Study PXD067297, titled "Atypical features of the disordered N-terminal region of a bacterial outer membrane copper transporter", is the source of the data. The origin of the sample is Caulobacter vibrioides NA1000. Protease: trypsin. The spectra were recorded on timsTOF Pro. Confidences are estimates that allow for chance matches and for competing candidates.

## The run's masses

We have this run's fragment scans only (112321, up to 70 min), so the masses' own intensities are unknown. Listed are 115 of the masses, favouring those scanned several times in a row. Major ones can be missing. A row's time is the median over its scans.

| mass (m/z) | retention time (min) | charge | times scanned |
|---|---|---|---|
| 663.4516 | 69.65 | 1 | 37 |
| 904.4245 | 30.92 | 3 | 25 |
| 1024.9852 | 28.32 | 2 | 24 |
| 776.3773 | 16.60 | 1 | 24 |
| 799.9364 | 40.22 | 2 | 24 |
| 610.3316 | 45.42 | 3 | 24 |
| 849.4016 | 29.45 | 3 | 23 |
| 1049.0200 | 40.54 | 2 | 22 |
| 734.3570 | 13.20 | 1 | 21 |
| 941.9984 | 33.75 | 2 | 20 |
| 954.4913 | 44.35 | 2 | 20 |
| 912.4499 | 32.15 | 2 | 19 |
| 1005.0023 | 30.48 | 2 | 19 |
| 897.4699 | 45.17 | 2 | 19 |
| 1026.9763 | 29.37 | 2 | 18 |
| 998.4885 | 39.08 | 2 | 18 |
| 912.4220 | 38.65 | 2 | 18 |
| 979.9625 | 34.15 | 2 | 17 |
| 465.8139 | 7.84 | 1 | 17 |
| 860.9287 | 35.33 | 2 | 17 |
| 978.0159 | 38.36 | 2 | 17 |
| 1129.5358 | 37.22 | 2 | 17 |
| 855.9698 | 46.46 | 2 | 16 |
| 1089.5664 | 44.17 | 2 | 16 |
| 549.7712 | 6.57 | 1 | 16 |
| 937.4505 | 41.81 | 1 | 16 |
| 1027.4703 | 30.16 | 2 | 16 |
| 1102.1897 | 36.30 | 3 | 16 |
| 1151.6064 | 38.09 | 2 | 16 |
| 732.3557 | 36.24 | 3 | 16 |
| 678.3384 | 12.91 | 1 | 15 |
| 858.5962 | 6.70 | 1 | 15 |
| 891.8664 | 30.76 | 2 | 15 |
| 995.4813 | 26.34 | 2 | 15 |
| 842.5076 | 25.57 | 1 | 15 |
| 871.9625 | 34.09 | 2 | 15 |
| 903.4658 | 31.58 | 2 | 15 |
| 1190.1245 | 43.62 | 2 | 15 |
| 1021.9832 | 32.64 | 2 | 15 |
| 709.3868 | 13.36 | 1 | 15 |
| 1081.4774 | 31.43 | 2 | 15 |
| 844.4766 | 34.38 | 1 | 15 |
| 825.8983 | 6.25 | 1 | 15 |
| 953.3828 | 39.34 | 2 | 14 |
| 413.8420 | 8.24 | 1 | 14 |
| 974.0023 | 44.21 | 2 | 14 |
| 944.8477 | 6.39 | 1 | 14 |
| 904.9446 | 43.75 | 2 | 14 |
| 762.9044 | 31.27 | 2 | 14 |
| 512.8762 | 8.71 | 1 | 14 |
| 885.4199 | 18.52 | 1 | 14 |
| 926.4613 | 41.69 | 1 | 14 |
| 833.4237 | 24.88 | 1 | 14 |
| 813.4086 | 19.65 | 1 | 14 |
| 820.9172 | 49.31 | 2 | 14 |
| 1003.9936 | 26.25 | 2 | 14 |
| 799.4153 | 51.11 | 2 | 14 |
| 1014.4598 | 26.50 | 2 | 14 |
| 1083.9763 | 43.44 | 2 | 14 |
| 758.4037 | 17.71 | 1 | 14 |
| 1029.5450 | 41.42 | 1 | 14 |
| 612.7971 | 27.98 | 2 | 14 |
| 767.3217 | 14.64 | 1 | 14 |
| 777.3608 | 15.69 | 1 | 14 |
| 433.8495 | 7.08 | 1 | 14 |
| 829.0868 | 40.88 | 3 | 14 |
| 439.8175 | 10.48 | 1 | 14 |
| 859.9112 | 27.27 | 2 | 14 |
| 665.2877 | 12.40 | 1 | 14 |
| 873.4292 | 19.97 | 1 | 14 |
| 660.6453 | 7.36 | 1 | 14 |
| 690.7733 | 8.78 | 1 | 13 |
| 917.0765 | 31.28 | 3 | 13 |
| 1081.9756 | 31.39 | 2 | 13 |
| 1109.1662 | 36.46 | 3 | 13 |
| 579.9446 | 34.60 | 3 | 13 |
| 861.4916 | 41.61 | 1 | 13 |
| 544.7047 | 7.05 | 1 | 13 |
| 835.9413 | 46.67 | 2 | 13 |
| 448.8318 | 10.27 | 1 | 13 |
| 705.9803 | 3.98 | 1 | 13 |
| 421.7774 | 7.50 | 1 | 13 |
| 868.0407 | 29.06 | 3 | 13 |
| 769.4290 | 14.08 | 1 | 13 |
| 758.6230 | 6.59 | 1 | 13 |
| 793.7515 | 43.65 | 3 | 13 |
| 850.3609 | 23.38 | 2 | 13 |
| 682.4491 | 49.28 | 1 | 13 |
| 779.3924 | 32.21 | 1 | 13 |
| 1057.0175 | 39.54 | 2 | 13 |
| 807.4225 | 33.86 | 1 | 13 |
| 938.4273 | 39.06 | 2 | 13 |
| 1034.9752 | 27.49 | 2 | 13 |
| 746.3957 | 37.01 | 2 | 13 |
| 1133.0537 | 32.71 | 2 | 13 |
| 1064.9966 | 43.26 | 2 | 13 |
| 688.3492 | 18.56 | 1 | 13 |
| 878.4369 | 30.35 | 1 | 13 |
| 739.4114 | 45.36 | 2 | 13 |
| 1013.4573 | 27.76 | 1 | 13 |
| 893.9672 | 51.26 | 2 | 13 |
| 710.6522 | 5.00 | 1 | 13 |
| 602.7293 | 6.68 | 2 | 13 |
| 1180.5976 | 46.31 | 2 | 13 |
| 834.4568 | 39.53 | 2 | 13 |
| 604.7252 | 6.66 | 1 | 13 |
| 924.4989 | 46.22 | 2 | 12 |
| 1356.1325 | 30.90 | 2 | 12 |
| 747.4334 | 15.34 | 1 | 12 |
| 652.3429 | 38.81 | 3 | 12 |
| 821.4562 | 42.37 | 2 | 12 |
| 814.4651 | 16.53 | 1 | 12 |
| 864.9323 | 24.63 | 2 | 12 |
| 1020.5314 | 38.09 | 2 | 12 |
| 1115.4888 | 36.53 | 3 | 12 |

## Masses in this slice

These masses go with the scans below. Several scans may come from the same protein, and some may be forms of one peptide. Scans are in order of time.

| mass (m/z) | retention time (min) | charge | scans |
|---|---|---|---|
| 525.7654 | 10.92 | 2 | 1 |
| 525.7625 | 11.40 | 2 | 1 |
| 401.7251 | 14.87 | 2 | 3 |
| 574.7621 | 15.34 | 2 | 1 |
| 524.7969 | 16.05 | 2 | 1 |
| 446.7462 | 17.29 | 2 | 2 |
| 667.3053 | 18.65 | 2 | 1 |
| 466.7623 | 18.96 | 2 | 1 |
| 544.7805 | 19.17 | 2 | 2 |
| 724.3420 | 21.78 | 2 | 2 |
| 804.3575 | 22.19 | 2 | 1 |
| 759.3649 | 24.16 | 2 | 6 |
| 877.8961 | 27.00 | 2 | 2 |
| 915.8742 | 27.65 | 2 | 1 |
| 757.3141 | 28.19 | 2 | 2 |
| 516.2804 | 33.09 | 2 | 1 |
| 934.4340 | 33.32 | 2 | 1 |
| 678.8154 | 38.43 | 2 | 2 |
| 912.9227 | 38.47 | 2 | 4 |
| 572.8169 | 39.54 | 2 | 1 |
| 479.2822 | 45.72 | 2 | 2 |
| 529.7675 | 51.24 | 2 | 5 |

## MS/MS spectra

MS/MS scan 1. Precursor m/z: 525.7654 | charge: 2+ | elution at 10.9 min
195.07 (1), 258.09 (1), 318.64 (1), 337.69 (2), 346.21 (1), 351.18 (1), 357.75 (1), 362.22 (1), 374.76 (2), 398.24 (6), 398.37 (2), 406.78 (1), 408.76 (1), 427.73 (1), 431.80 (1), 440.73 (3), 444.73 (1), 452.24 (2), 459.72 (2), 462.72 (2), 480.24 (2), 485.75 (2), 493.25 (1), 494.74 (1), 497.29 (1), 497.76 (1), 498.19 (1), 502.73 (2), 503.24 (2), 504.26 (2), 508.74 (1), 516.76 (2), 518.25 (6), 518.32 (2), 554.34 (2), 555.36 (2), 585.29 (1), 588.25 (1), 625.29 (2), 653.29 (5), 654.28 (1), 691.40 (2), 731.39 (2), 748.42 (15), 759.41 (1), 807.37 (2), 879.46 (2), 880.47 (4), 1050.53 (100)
Ions assigned: 398.24 -> y4, 554.34 -> y5 +R, 691.40 -> y6 +H, 346.21 -> y6(2+), 748.42 -> y7 +G, 879.46 -> y8 +M, 653.29 -> b6, 807.37 -> b8 +PG, 337.69 -> y6-NH3(2+), 731.39 -> y7-NH3, 318.64 -> b6-NH3(2+), 516.76 -> p-H2O(2+), 1050.53 -> p
Rank 1: GNMGHRPGPK
Match confidence: 99%

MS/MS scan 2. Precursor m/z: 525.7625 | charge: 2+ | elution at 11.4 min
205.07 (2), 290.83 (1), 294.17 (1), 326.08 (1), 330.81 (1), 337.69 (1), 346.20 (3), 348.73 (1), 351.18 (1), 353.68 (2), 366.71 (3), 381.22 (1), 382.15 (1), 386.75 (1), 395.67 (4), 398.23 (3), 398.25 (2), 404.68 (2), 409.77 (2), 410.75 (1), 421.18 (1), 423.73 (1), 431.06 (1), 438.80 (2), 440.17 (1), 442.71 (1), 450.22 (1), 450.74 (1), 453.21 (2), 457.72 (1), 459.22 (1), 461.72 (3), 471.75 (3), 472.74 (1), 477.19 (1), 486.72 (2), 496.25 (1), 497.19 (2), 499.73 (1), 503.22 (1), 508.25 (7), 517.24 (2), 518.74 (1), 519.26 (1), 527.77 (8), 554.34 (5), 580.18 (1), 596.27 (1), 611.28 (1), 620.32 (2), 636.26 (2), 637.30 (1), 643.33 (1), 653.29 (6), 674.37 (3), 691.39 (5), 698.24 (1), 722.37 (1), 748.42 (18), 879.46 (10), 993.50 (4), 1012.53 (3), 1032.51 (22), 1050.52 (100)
The same precursor as scan 1 and at about the same time. Recurring here: scan 1's b6, y4, y5, y6, y6(2+), y7 and y8.
Ions assigned: 398.23 -> y4, 554.34 -> y5 +R, 691.39 -> y6 +H, 346.20 -> y6(2+), 748.42 -> y7 +G, 879.46 -> y8 +M, 993.50 -> y9 +N, 497.19 -> b5, 653.29 -> b6 +R, 674.37 -> y6-NH3, 337.69 -> y6-NH3(2+), 636.26 -> b6-NH3, 395.67 -> b8-NH3(2+), 1050.52 -> p, 440.17 -> int. NMGH
Rank 1: GNMGHRPGPK
Match confidence: 99%

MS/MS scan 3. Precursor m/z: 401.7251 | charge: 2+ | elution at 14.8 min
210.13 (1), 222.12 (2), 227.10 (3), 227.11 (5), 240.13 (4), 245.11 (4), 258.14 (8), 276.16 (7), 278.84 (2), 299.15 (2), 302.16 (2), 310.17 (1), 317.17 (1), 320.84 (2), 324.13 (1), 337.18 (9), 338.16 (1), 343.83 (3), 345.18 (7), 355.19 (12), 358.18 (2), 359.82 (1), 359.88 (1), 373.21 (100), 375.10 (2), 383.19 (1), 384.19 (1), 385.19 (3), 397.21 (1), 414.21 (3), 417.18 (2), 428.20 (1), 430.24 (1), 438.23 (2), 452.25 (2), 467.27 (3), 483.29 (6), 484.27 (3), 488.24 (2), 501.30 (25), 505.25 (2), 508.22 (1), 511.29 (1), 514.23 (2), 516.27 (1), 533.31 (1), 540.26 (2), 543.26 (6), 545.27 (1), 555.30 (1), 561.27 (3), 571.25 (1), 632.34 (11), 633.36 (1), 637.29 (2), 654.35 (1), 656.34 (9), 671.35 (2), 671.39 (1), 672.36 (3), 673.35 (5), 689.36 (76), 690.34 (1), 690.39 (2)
Ions assigned: 276.16 -> y2 +EK, 373.21 -> y3 +P, 501.30 -> y4 +K, 632.34 -> y5 +M, 689.36 -> y6 +G, 345.18 -> y6(2+), 302.16 -> b3 +LGM, 430.24 -> b4 +K, 656.34 -> b6 +PE, 258.14 -> y2-H2O, 355.19 -> y3-H2O, 483.29 -> y4-H2O, 484.27 -> y4-NH3, 671.35 -> y6-H2O, 414.21 -> int. GMKP
Rank 1: LGMKPEK
Match confidence: 99%

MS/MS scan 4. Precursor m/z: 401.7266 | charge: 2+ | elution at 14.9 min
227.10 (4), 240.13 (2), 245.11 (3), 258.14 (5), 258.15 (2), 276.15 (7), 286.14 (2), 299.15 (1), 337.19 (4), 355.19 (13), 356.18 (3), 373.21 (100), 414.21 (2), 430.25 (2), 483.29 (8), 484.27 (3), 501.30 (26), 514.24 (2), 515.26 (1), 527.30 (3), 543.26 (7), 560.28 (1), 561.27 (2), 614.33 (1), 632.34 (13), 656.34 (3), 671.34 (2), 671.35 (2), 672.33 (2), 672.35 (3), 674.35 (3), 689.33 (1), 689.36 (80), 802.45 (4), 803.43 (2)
The same precursor as scan 3 and at about the same time. The peaks in common include scan 3's b4, b6, y2, y3, y4, y5 and y6.
Ions assigned: 276.15 -> y2 +EK, 373.21 -> y3 +P, 501.30 -> y4 +K, 632.34 -> y5 +M, 689.36 -> y6 +G, 430.25 -> b4, 527.30 -> b5 +P, 656.34 -> b6 +E, 258.15 -> y2-H2O, 355.19 -> y3-H2O, 356.18 -> y3-NH3, 483.29 -> y4-H2O, 484.27 -> y4-NH3, 614.33 -> y5-H2O, 671.35 -> y6-H2O, 672.33 -> y6-NH3, 802.45 -> p, 414.21 -> int. GMKP
Rank 1: LGMKPEK
Match confidence: 99%

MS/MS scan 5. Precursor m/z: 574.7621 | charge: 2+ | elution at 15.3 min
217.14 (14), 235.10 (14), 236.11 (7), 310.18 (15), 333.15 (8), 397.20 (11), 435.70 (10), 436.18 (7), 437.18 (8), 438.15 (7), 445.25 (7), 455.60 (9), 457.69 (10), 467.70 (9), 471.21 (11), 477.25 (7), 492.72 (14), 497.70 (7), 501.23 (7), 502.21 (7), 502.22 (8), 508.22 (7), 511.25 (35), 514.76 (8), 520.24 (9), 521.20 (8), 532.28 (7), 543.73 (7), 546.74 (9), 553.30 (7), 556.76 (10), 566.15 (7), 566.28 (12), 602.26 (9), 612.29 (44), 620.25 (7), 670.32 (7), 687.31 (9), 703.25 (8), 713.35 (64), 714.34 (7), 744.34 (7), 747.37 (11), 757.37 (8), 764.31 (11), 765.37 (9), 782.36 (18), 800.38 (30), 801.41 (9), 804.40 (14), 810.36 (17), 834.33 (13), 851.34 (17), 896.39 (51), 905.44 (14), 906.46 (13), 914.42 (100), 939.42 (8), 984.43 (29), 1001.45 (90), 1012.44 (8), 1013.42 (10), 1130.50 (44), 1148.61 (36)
Ions assigned: 310.18 -> y2 +YK, 397.20 -> y3 +S, 511.25 -> y4 +N, 612.29 -> y5 +T, 713.35 -> y6 +T, 800.38 -> y7 +S, 914.42 -> y8 +N, 1001.45 -> y9 +S, 501.23 -> y9(2+), 235.10 -> b2 +FS, 436.18 -> b4 +NS, 782.36 -> y7-H2O, 896.39 -> y8-H2O, 492.72 -> y9-NH3(2+), 984.43 -> b9-H2O
Rank 1: FSNSTTNSYK
Match confidence: 99%

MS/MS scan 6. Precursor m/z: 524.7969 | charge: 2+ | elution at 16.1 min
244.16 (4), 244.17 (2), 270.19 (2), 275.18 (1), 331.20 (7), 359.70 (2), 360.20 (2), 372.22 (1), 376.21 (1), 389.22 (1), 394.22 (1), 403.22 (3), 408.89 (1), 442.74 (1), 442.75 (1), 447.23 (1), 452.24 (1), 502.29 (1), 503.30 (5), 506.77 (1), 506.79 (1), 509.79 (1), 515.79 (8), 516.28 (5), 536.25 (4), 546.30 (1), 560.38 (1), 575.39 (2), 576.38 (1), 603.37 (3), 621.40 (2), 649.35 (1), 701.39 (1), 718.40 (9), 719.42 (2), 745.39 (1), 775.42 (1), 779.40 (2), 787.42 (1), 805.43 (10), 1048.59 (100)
Ions assigned: 244.17 -> y2 +PK, 331.20 -> y3 +S, 779.40 -> y7, 270.19 -> b2 +RI, 603.37 -> b5 +PHV, 718.40 -> b6 +D, 359.70 -> b6(2+), 805.43 -> b7 +S, 403.22 -> b7(2+), 787.42 -> b7-H2O, 394.22 -> b7-H2O(2+), 442.74 -> b8-H2O(2+), 515.79 -> p-H2O(2+), 516.28 -> p-NH3(2+), 1048.59 -> p, 536.25 -> int. PHVDS
Rank 1: RIPHVDSPK
Match confidence: 90%

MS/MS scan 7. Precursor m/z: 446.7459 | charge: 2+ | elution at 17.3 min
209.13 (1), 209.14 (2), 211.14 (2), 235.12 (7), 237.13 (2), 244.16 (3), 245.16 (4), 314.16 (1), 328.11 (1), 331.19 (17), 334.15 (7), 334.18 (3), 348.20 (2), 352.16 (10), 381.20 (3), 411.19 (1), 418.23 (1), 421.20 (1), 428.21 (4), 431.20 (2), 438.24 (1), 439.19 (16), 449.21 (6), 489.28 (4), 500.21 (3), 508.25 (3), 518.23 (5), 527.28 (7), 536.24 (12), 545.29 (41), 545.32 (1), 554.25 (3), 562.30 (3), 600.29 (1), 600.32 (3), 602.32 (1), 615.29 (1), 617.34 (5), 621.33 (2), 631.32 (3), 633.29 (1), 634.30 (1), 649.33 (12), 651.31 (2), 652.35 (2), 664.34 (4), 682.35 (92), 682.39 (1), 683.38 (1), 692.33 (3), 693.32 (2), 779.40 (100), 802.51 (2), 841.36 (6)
Relative to scan 6, this peptide measures about 156.10 Da lighter. The peaks in common include scan 6's y2, y3 and y7. Shifted by that mass: that scan's b6 to 562.30 (b5 here), b7 to 649.33 (b6 here).
Ions assigned: 244.16 -> y2 +PK, 331.19 -> y3 +S, 545.29 -> y5 +VD, 682.35 -> y6 +H, 779.40 -> y7 +P, 211.14 -> b2 +IP, 348.20 -> b3 +H, 562.30 -> b5 +VD, 649.33 -> b6 +S, 314.16 -> y3-NH3, 428.21 -> y4-H2O, 527.28 -> y5-H2O, 664.34 -> y6-H2O, 381.20 -> y7-H2O(2+), 631.32 -> b6-H2O, 621.33 -> a6, 209.14 -> int. HV-CO, 235.12 -> int. PH, 237.13 -> int. HV, 334.18 -> int. PHV, 352.16 -> int. HVD, 439.19 -> int. HVDS, 449.21 -> int. PHVD, 536.24 -> int. PHVDS
Rank 1: IPHVDSPK
Match confidence: 99%

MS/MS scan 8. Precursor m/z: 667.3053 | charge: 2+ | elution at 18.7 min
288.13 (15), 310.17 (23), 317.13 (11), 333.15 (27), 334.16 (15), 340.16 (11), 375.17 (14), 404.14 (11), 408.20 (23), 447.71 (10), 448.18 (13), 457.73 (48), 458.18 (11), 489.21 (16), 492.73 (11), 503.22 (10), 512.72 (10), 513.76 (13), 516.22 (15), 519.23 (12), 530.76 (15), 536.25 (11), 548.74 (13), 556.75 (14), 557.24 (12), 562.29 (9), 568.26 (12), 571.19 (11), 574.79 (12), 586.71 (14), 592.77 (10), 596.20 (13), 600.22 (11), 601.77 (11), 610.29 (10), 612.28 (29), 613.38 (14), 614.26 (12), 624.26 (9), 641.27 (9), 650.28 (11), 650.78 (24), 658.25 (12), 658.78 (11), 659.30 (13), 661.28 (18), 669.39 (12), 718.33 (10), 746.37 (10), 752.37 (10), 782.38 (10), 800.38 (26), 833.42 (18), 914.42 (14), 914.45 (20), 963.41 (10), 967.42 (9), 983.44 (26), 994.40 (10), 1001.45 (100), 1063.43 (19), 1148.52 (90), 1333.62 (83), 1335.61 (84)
Compared with scan 5, the neutral mass is about 185.09 Da heavier. Shared peaks include that scan's y7, y8 and y9.
Ions assigned: 310.17 -> y2 +YK, 800.38 -> y7, 914.42 -> y8 +N, 1001.45 -> y9 +S, 1148.52 -> y10 +F, 610.29 -> y11(2+) +A, 333.15 -> b3 +NAF, 782.38 -> y7-H2O, 983.44 -> y9-H2O, 601.77 -> y11-NH3(2+), 516.22 -> b5-H2O, 658.78 -> p-NH3(2+)
Rank 1: NAFSNSTTNSYK
Match confidence: 99%

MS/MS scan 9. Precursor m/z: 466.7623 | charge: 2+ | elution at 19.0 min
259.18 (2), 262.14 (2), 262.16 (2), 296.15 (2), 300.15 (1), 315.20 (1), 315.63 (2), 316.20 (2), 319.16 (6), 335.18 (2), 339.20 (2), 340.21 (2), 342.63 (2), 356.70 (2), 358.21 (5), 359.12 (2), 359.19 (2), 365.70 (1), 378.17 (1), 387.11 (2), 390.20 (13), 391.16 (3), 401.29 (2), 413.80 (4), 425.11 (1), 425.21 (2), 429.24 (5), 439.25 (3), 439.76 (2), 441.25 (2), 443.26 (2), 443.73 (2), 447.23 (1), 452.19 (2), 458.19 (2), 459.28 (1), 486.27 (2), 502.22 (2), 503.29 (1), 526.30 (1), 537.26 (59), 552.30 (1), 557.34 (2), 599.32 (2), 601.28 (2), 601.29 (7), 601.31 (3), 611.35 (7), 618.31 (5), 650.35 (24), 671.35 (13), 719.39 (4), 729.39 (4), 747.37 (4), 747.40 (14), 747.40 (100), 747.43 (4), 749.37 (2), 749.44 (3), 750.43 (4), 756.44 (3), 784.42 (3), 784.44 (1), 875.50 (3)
Ions assigned: 262.14 -> y2 +DK, 319.16 -> y3 +G, 390.20 -> y4 +A, 537.26 -> y5 +F, 650.35 -> y6 +L, 747.40 -> y7 +P, 875.50 -> y8 +K, 729.39 -> y7-H2O, 429.24 -> y8-H2O(2+), 526.30 -> b5-NH3, 358.21 -> int. PLF, 391.16 -> int. FAGD, 601.29 -> int. PLFAGD
Rank 1: GKPLFAGDK
Match confidence: 99%

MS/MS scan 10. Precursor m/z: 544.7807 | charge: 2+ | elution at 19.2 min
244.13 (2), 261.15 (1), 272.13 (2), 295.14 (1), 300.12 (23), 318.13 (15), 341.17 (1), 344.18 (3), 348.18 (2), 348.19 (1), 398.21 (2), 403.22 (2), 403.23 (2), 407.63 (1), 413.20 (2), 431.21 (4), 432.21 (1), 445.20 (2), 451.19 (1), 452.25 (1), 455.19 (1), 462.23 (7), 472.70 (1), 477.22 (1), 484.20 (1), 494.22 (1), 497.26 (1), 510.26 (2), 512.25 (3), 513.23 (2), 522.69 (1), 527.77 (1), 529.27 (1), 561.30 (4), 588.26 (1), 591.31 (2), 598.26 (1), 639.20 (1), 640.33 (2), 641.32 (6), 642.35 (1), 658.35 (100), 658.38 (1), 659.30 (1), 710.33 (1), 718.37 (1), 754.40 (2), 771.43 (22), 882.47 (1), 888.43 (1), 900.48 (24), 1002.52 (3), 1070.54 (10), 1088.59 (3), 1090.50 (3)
Ions assigned: 261.15 -> y2 +NK, 348.19 -> y3 +S, 462.23 -> y4 +N, 561.30 -> y5 +V, 658.35 -> y6 +P, 771.43 -> y7 +L, 900.48 -> y8 +E, 318.13 -> b3 +STE, 431.21 -> b4 +L, 445.20 -> y4-NH3, 641.32 -> y6-NH3, 754.40 -> y7-NH3, 882.47 -> y8-H2O, 300.12 -> b3-H2O, 413.20 -> b4-H2O, 403.22 -> a4, 512.25 -> int. PVNSN
Rank 1: STELPVNSNK
Match confidence: 99%

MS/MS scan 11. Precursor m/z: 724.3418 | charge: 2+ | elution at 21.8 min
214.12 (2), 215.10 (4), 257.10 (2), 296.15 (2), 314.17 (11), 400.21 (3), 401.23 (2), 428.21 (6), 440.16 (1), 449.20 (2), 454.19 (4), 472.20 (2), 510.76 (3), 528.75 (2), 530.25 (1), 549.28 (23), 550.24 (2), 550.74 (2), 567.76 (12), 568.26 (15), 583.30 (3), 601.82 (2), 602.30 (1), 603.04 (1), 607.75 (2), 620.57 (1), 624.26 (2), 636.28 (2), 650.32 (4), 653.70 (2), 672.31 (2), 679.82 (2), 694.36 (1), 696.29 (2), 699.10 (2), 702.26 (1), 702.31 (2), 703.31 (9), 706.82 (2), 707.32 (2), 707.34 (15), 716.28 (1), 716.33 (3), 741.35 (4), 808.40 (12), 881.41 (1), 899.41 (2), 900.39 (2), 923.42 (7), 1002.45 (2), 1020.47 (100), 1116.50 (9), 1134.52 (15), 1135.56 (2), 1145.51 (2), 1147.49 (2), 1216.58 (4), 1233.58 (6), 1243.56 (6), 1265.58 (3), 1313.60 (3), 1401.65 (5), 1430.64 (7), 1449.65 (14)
Ions assigned: 549.28 -> y4, 650.32 -> y5 +T, 707.34 -> y6 +G, 808.40 -> y7 +T, 923.42 -> y8 +D, 1020.47 -> y9 +P, 1134.52 -> y10 +N, 567.76 -> y10(2+), 1233.58 -> y11 +V, 314.17 -> b3 +DVV, 428.21 -> b4 +N, 741.35 -> b7 +PDT, 899.41 -> b9 +GT, 1002.45 -> y9-H2O, 1116.50 -> y10-H2O, 881.41 -> b9-H2O, 214.12 -> int. VN, 568.26 -> y10(2+)+i
Rank 1: DVVNPDTGTPYNR
Match confidence: 99%

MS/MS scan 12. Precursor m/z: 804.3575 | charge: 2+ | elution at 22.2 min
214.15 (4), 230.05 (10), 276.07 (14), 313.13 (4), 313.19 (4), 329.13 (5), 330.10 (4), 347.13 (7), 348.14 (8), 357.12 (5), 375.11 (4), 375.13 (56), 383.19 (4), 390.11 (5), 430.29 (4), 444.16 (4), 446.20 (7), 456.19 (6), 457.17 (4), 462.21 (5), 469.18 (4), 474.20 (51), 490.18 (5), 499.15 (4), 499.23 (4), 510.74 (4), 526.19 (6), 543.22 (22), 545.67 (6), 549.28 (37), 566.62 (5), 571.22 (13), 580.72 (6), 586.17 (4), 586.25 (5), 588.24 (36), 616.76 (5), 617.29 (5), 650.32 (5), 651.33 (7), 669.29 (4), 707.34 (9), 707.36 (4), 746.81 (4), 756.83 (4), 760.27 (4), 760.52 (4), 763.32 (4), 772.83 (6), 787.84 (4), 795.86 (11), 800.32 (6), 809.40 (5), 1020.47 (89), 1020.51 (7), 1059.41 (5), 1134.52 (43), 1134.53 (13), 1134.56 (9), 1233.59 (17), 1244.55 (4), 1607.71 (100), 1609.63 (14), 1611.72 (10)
Compared with scan 11, the neutral mass is about 160.03 Da heavier. The peaks in common include scan 11's y4, y5, y6, y9, y10 and y11. Moved by the same mass: scan 11's b3 to 474.20 (b4 here), b4 to 588.24 (b5 here).
Ions assigned: 549.28 -> y4, 650.32 -> y5 +T, 707.34 -> y6 +G, 462.21 -> y8(2+) +DT, 1020.47 -> y9 +P, 510.74 -> y9(2+), 1134.52 -> y10 +N, 1233.59 -> y11 +V, 617.29 -> y11(2+), 276.07 -> b2 +C(+57.02)D, 375.13 -> b3 +V, 474.20 -> b4 +V, 588.24 -> b5 +N, 800.32 -> b7 +PD, 357.12 -> b3-H2O, 456.19 -> b4-H2O, 571.22 -> b5-NH3, 1607.71 -> p, 313.19 -> int. VVN
Rank 1: C(+57.02)DVVNPDTGTPYNR
Match confidence: 99%

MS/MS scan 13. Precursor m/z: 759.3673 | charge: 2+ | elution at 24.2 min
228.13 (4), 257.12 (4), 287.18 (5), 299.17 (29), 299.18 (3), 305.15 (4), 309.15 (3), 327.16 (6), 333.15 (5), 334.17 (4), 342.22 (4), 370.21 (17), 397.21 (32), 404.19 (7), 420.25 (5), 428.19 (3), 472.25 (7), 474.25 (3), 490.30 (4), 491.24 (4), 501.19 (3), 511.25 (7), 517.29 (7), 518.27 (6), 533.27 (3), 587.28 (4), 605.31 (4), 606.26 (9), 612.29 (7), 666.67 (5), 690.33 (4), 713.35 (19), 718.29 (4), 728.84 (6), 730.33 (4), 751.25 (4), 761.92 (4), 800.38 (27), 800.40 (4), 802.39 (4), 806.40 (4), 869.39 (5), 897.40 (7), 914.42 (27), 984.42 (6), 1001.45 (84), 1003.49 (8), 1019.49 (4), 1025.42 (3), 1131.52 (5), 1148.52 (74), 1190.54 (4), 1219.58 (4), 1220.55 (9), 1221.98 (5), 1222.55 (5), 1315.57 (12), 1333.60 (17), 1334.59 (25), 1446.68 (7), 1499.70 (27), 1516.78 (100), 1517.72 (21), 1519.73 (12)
Against scan 8, this peptide measures about 184.12 Da heavier. Shared peaks include scan 8's y7, y8, y9 and y10. Shifted by that mass: scan 8's b3 to 517.29 (b5 here).
Ions assigned: 397.21 -> y3 +SYK, 511.25 -> y4 +N, 612.29 -> y5 +T, 713.35 -> y6 +T, 800.38 -> y7 +S, 914.42 -> y8 +N, 1001.45 -> y9 +S, 1148.52 -> y10 +F, 1333.60 -> y12 +NA, 1446.68 -> y13 +I, 299.17 -> b3 +AIN, 370.21 -> b4 +A, 517.29 -> b5 +F, 897.40 -> y8-NH3, 984.42 -> y9-NH3, 1315.57 -> y12-H2O, 587.28 -> b6-NH3, 1190.54 -> b12-H2O, 1517.72 -> p, 333.15 -> int. NAF, 1334.59 -> y12+i
Rank 1: AINAFSNSTTNSYK
Match confidence: 99%

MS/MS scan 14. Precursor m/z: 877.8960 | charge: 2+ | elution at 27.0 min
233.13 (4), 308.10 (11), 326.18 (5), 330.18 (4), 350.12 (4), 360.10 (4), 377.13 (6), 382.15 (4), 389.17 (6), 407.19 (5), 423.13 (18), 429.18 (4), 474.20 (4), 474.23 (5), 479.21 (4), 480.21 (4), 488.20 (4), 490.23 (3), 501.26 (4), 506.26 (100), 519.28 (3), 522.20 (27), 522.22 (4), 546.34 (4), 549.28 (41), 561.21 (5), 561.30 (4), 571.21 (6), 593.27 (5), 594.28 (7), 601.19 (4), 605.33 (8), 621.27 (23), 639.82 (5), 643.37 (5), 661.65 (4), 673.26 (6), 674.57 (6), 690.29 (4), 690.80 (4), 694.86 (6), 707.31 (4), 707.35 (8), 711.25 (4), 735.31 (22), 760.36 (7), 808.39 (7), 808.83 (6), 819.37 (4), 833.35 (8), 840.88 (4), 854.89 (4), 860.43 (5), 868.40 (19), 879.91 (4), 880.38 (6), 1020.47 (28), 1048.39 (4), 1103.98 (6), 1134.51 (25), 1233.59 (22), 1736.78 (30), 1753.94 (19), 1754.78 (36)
Compared with scan 12, this peptide measures about 147.08 Da heavier. Shared peaks include that scan's y4, y6, y9, y10 and y11. Shifted by that mass: that scan's b3 to 522.20 (b4 here), b4 to 621.27 (b5 here), b5 to 735.31 (b6 here).
Ions assigned: 549.28 -> y4, 707.35 -> y6 +GT, 808.39 -> y7 +T, 1020.47 -> y9 +PD, 1134.51 -> y10 +N, 1233.59 -> y11 +V, 308.10 -> b2 +FC(+57.02), 423.13 -> b3 +D, 522.20 -> b4 +V, 621.27 -> b5 +V, 735.31 -> b6 +N, 593.27 -> a5, 707.31 -> a6, 1754.78 -> p, 474.20 -> int. C(+57.02)DVV
Rank 1: FC(+57.02)DVVNPDTGTPYNR
Match confidence: 99%

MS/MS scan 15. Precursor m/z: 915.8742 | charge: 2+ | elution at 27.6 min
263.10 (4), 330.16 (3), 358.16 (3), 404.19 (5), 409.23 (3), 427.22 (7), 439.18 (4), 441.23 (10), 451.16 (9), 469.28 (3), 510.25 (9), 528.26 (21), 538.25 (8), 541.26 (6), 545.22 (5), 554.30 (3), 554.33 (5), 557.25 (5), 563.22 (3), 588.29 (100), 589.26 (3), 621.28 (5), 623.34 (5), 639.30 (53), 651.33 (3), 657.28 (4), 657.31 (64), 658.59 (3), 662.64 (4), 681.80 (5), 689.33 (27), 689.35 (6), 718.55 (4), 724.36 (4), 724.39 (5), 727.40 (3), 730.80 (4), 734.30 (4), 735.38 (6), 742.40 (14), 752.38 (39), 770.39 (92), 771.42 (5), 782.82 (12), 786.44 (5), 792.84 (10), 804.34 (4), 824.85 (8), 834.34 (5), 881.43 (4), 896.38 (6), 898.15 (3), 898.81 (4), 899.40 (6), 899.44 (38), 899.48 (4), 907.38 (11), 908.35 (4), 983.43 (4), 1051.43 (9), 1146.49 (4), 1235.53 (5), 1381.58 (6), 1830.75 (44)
Ions assigned: 451.16 -> y4, 896.38 -> b8, 983.43 -> b9 +S, 1146.49 -> b10 +Y, 681.80 -> b12-H2O(2+), 782.82 -> b14-H2O(2+), 907.38 -> p-NH3(2+), 1830.75 -> p
Rank 1: WSTAPHDTSYSFDSTE
Match confidence: 50%

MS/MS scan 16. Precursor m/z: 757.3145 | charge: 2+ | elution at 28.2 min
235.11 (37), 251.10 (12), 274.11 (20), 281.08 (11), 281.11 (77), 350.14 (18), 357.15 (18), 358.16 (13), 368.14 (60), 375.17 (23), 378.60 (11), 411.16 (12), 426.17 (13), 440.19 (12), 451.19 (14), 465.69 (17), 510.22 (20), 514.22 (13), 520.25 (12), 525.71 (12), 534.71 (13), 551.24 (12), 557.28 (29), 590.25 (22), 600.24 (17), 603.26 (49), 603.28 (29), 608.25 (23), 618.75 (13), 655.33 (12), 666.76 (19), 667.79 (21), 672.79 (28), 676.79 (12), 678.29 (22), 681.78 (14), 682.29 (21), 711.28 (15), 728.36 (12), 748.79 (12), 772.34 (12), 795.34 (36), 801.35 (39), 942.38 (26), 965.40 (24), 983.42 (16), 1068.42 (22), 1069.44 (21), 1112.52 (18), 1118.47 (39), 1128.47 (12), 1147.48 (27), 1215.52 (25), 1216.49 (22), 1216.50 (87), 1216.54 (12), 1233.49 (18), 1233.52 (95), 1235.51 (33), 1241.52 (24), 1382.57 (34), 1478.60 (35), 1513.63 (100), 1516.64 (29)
Ions assigned: 281.11 -> y2 +FD, 368.14 -> y3 +S, 1068.42 -> y9, 534.71 -> y9(2+), 274.11 -> b2 +WS, 375.17 -> b3 +T, 795.34 -> b7, 983.42 -> b9 +TS, 1233.52 -> b11 +YS, 350.14 -> y3-H2O, 525.71 -> y9-H2O(2+), 357.15 -> b3-H2O, 965.40 -> b9-H2O, 1128.47 -> b10-H2O, 1215.52 -> b11-H2O, 608.25 -> b11-H2O(2+), 681.78 -> b12-H2O(2+), 748.79 -> p-NH3(2+), 451.19 -> int. PHDT
Rank 1: WSTAPHDTSYSFD
Match confidence: 99%

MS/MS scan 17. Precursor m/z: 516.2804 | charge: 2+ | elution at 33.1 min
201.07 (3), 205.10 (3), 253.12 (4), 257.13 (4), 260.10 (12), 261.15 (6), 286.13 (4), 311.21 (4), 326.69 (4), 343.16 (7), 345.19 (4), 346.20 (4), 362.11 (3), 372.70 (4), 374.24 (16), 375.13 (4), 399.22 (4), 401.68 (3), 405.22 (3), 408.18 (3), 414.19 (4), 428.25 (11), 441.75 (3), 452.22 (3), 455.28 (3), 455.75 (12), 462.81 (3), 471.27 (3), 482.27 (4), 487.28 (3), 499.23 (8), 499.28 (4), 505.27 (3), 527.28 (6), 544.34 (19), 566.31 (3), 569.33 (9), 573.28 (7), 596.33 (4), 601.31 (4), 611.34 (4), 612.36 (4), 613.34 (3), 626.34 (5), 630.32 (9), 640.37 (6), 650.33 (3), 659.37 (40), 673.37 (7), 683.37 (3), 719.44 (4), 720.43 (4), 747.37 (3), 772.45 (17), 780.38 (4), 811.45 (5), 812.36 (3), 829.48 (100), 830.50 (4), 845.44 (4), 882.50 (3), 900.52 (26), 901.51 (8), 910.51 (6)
Ions assigned: 261.15 -> y2 +NK, 374.24 -> y3 +I, 544.34 -> y5 +GI, 659.37 -> y6 +D, 772.45 -> y7 +L, 829.48 -> y8 +G, 900.52 -> y9 +A, 260.10 -> b3 +MAG, 811.45 -> y8-H2O, 882.50 -> y9-H2O, 441.75 -> y9-H2O(2+), 343.16 -> int. GLDG, 399.22 -> int. LDGI
Rank 1: MAGLDGIINK
Match confidence: 99%

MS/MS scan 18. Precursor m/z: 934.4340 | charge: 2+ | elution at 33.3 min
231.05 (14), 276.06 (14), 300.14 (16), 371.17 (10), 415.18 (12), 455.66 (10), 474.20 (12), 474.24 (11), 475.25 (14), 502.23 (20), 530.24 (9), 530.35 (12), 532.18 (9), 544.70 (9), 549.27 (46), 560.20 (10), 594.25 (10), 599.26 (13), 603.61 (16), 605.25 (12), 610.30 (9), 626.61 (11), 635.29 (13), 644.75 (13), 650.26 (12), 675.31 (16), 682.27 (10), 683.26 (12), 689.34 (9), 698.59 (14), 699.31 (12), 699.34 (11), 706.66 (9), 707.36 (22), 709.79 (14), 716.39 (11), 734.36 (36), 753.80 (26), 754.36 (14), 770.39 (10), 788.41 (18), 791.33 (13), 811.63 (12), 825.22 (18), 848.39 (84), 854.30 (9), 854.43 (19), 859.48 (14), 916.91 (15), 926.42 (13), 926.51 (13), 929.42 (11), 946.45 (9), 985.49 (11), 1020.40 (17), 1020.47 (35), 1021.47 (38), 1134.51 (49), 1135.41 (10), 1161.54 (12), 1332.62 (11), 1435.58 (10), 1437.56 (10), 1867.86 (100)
Against scan 14, the neutral mass is about 113.08 Da heavier. Shared peaks include that scan's y4, y6, y9 and y10. Moved by the same mass: that scan's b4 to 635.29 (b5 here), b5 to 734.36 (b6 here), b6 to 848.39 (b7 here).
Ions assigned: 549.27 -> y4, 707.36 -> y6 +GT, 1020.47 -> y9 +PDT, 1134.51 -> y10 +N, 635.29 -> b5, 734.36 -> b6 +V, 848.39 -> b7 +N, 1161.54 -> b10 +PDT, 689.34 -> y6-H2O, 502.23 -> y9-NH3(2+), 1867.86 -> p, 474.20 -> int. C(+57.02)DVV, 1021.47 -> y9+i
Rank 1: LFC(+57.02)DVVNPDTGTPYNR
Match confidence: 50%

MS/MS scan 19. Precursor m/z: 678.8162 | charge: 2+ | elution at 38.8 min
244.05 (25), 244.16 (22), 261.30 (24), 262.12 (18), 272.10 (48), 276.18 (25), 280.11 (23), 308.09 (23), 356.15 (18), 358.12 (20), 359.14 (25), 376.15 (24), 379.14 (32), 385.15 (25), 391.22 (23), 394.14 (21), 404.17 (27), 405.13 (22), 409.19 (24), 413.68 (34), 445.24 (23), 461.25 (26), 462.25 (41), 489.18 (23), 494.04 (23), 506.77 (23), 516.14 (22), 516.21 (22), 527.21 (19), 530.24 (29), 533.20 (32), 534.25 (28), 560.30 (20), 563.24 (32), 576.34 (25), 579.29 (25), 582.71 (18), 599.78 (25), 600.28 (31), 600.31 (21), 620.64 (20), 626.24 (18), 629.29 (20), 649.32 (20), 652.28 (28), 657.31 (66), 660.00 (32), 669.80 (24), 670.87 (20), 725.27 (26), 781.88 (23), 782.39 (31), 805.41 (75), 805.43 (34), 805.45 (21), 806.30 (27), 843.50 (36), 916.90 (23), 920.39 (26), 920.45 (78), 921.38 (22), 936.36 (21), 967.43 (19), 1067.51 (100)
Ions assigned: 461.25 -> y4, 805.43 -> y8, 920.45 -> y9 +D, 1067.51 -> y10 +F, 599.78 -> y11(2+) +M, 967.43 -> b10, 272.10 -> b3-H2O, 262.12 -> a3, 669.80 -> p-H2O(2+), 394.14 -> int. MFD, 600.28 -> y11(2+)+i
Rank 1: GTMFDGSSIAGWK
Match confidence: 99%

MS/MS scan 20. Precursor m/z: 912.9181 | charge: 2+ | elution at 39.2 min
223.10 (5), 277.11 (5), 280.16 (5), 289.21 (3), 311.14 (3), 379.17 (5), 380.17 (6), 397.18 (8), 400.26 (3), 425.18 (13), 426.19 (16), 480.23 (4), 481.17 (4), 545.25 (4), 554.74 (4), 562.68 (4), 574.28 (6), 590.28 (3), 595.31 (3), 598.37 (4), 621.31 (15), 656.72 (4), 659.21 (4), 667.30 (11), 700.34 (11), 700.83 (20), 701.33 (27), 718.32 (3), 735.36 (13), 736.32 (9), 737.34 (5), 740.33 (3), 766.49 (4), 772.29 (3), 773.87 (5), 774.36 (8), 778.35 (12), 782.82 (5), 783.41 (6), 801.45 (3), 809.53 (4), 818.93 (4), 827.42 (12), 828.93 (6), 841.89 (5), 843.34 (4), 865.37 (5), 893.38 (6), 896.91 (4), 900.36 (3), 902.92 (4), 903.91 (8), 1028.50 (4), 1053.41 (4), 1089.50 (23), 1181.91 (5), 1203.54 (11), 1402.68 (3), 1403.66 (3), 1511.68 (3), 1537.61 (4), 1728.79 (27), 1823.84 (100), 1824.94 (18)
Ions assigned: 778.35 -> y6, 893.38 -> y7 +D, 1089.50 -> y9 +PV, 545.25 -> y9(2+), 1203.54 -> y10 +N, 700.34 -> y12(2+) +PV, 773.87 -> y13(2+) +F, 425.18 -> b4, 621.31 -> b6 +PV, 718.32 -> b7-NH3, 1028.50 -> b10-H2O, 903.91 -> p-NH3(2+), 1823.84 -> p
Rank 1: GGYFPVNPVDSC(+57.02)QDLR via the M+1 peak
Match confidence: 35%
Could also be: GGYFPVN(+0.98)PVDSC(+57.02)QDLR [15%]

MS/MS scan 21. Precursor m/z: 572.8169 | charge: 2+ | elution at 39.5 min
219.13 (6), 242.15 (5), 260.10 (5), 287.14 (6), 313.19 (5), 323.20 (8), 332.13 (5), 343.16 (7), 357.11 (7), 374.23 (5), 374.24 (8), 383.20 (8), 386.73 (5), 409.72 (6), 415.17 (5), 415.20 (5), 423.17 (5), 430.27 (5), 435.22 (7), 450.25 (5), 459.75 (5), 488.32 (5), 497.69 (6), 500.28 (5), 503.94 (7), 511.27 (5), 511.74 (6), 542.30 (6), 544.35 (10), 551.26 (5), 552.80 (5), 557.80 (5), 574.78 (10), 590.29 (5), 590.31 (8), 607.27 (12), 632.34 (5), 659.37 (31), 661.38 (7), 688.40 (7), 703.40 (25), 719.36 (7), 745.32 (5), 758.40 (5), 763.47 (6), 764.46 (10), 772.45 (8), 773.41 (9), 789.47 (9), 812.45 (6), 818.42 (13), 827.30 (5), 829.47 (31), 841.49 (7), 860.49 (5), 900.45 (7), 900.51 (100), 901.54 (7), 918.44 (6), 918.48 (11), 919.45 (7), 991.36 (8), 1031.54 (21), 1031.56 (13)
Against scan 17, this peptide measures about 113.07 Da heavier. The peaks in common include scan 17's y3, y5, y6, y7, y8 and y9.
Ions assigned: 374.24 -> y3 +INK, 544.35 -> y5 +GI, 659.37 -> y6 +D, 772.45 -> y7 +L, 386.73 -> y7(2+), 829.47 -> y8 +G, 900.51 -> y9 +A, 1031.56 -> y10 +M, 812.45 -> y8-NH3, 260.10 -> int. MAG
Rank 1: LMAGLDGIINK
Match confidence: 90%

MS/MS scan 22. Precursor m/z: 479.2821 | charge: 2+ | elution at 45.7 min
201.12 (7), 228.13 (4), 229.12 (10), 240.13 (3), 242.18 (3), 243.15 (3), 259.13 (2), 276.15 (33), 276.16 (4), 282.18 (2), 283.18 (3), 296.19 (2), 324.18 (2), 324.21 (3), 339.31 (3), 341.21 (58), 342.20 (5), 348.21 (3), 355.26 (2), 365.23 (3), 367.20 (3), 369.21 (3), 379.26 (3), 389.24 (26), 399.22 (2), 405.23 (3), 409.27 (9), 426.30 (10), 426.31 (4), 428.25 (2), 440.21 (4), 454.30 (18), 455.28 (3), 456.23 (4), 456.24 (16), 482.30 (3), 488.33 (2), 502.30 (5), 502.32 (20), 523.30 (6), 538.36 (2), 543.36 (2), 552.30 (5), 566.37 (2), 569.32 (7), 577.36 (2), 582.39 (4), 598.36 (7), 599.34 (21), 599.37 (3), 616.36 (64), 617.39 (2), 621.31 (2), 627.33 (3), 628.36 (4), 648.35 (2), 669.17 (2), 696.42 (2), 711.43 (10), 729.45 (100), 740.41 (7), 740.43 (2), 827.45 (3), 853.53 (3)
Ions assigned: 276.15 -> y2 +KE, 389.24 -> y3 +I, 502.32 -> y4 +L, 616.36 -> y5 +N, 729.45 -> y6 +L, 365.23 -> y6(2+), 229.12 -> b2 +DI, 342.20 -> b3 +L, 456.24 -> b4 +N, 569.32 -> b5 +L, 259.13 -> y2-NH3, 243.15 -> y4-NH3(2+), 598.36 -> y5-H2O, 599.34 -> y5-NH3, 711.43 -> y6-H2O, 552.30 -> b5-NH3, 201.12 -> a2, 428.25 -> a4, 228.13 -> int. LN, 242.18 -> int. IK, 341.21 -> int. ILN, 454.30 -> int. ILNL
Rank 1: DILNLIKE
Match confidence: 99%

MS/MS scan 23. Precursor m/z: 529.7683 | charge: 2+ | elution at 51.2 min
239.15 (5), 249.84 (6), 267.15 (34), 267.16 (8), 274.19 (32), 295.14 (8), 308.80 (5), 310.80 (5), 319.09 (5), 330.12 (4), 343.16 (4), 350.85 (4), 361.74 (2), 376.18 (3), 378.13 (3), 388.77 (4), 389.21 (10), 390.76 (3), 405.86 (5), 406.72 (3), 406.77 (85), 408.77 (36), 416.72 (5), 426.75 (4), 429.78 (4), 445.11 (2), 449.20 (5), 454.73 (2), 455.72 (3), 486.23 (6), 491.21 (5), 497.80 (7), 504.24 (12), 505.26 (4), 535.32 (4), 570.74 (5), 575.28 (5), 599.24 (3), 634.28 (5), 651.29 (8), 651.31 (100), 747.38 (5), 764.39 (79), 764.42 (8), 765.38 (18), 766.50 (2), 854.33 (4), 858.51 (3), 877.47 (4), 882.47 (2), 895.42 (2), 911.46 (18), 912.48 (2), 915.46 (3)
Ions assigned: 274.19 -> y2 +VR, 389.21 -> y3 +D, 504.24 -> y4 +D, 651.31 -> y5 +F, 764.39 -> y6 +I, 911.46 -> y7 +F, 295.14 -> b2 +FF, 486.23 -> y4-H2O, 634.28 -> y5-NH3, 747.38 -> y6-NH3, 267.15 -> a2, 376.18 -> int. IFD, 378.13 -> int. FDD, 491.21 -> int. IFDD
Rank 1: FFIFDDVR
Match confidence: 99%

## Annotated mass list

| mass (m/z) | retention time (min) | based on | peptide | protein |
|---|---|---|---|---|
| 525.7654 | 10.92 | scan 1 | GNMGHRPGPK | glnA |
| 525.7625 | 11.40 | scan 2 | GNMGHRPGPK | glnA |
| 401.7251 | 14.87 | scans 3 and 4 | LGMKPEK | glnA |
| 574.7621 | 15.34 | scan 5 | FSNSTTNSYK | glnA |
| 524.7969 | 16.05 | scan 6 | RIPHVDSPK | glnA |
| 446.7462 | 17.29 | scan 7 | IPHVDSPK | glnA |
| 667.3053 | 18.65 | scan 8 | NAFSNSTTNSYK | glnA |
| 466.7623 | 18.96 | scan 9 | GKPLFAGDK | glnA |
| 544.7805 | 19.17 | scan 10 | STELPVNSNK | glnA |
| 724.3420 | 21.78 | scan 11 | DVVNPDTGTPYNR | glnA |
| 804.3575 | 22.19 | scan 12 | C(+57.02)DVVNPDTGTPYNR | glnA |
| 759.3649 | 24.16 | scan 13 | AINAFSNSTTNSYK | glnA |
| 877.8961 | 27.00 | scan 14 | FC(+57.02)DVVNPDTGTPYNR | glnA |
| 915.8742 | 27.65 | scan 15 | WSTAPHDTSYSFDSTE (uncertain) | glnA, if the peptide is right |
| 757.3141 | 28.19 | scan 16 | WSTAPHDTSYSFD | glnA |
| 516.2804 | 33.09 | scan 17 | MAGLDGIINK | glnA |
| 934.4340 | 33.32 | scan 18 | LFC(+57.02)DVVNPDTGTPYNR (uncertain) | glnA, if the peptide is right |
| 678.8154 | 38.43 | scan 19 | GTMFDGSSIAGWK | glnA |
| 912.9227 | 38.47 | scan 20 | GGYFPVNPVDSC(+57.02)QDLR via the M+1 peak (only a guess) | glnA, if the peptide is right |
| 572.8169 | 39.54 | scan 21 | LMAGLDGIINK | glnA |
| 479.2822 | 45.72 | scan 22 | DILNLIKE | glnA |
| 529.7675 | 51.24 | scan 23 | FFIFDDVR | glnA |

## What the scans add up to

- Scans 1, 2, 3, 4, 5, 6, 7, 8, 9, 10, 11, 12, 13, 14, 16, 17, 19, 21, 22 and 23: 18 peptides of Glutamine synthetase (glnA, A0A0H3C9D7). These scans cover residues 6-13, 48-60, 90-104, 134-164, 169-178, 204-210, 279-287, 308-321, 345-353 and 376-386 of its 469 residues. Scans 15, 18 and 20 may belong here too.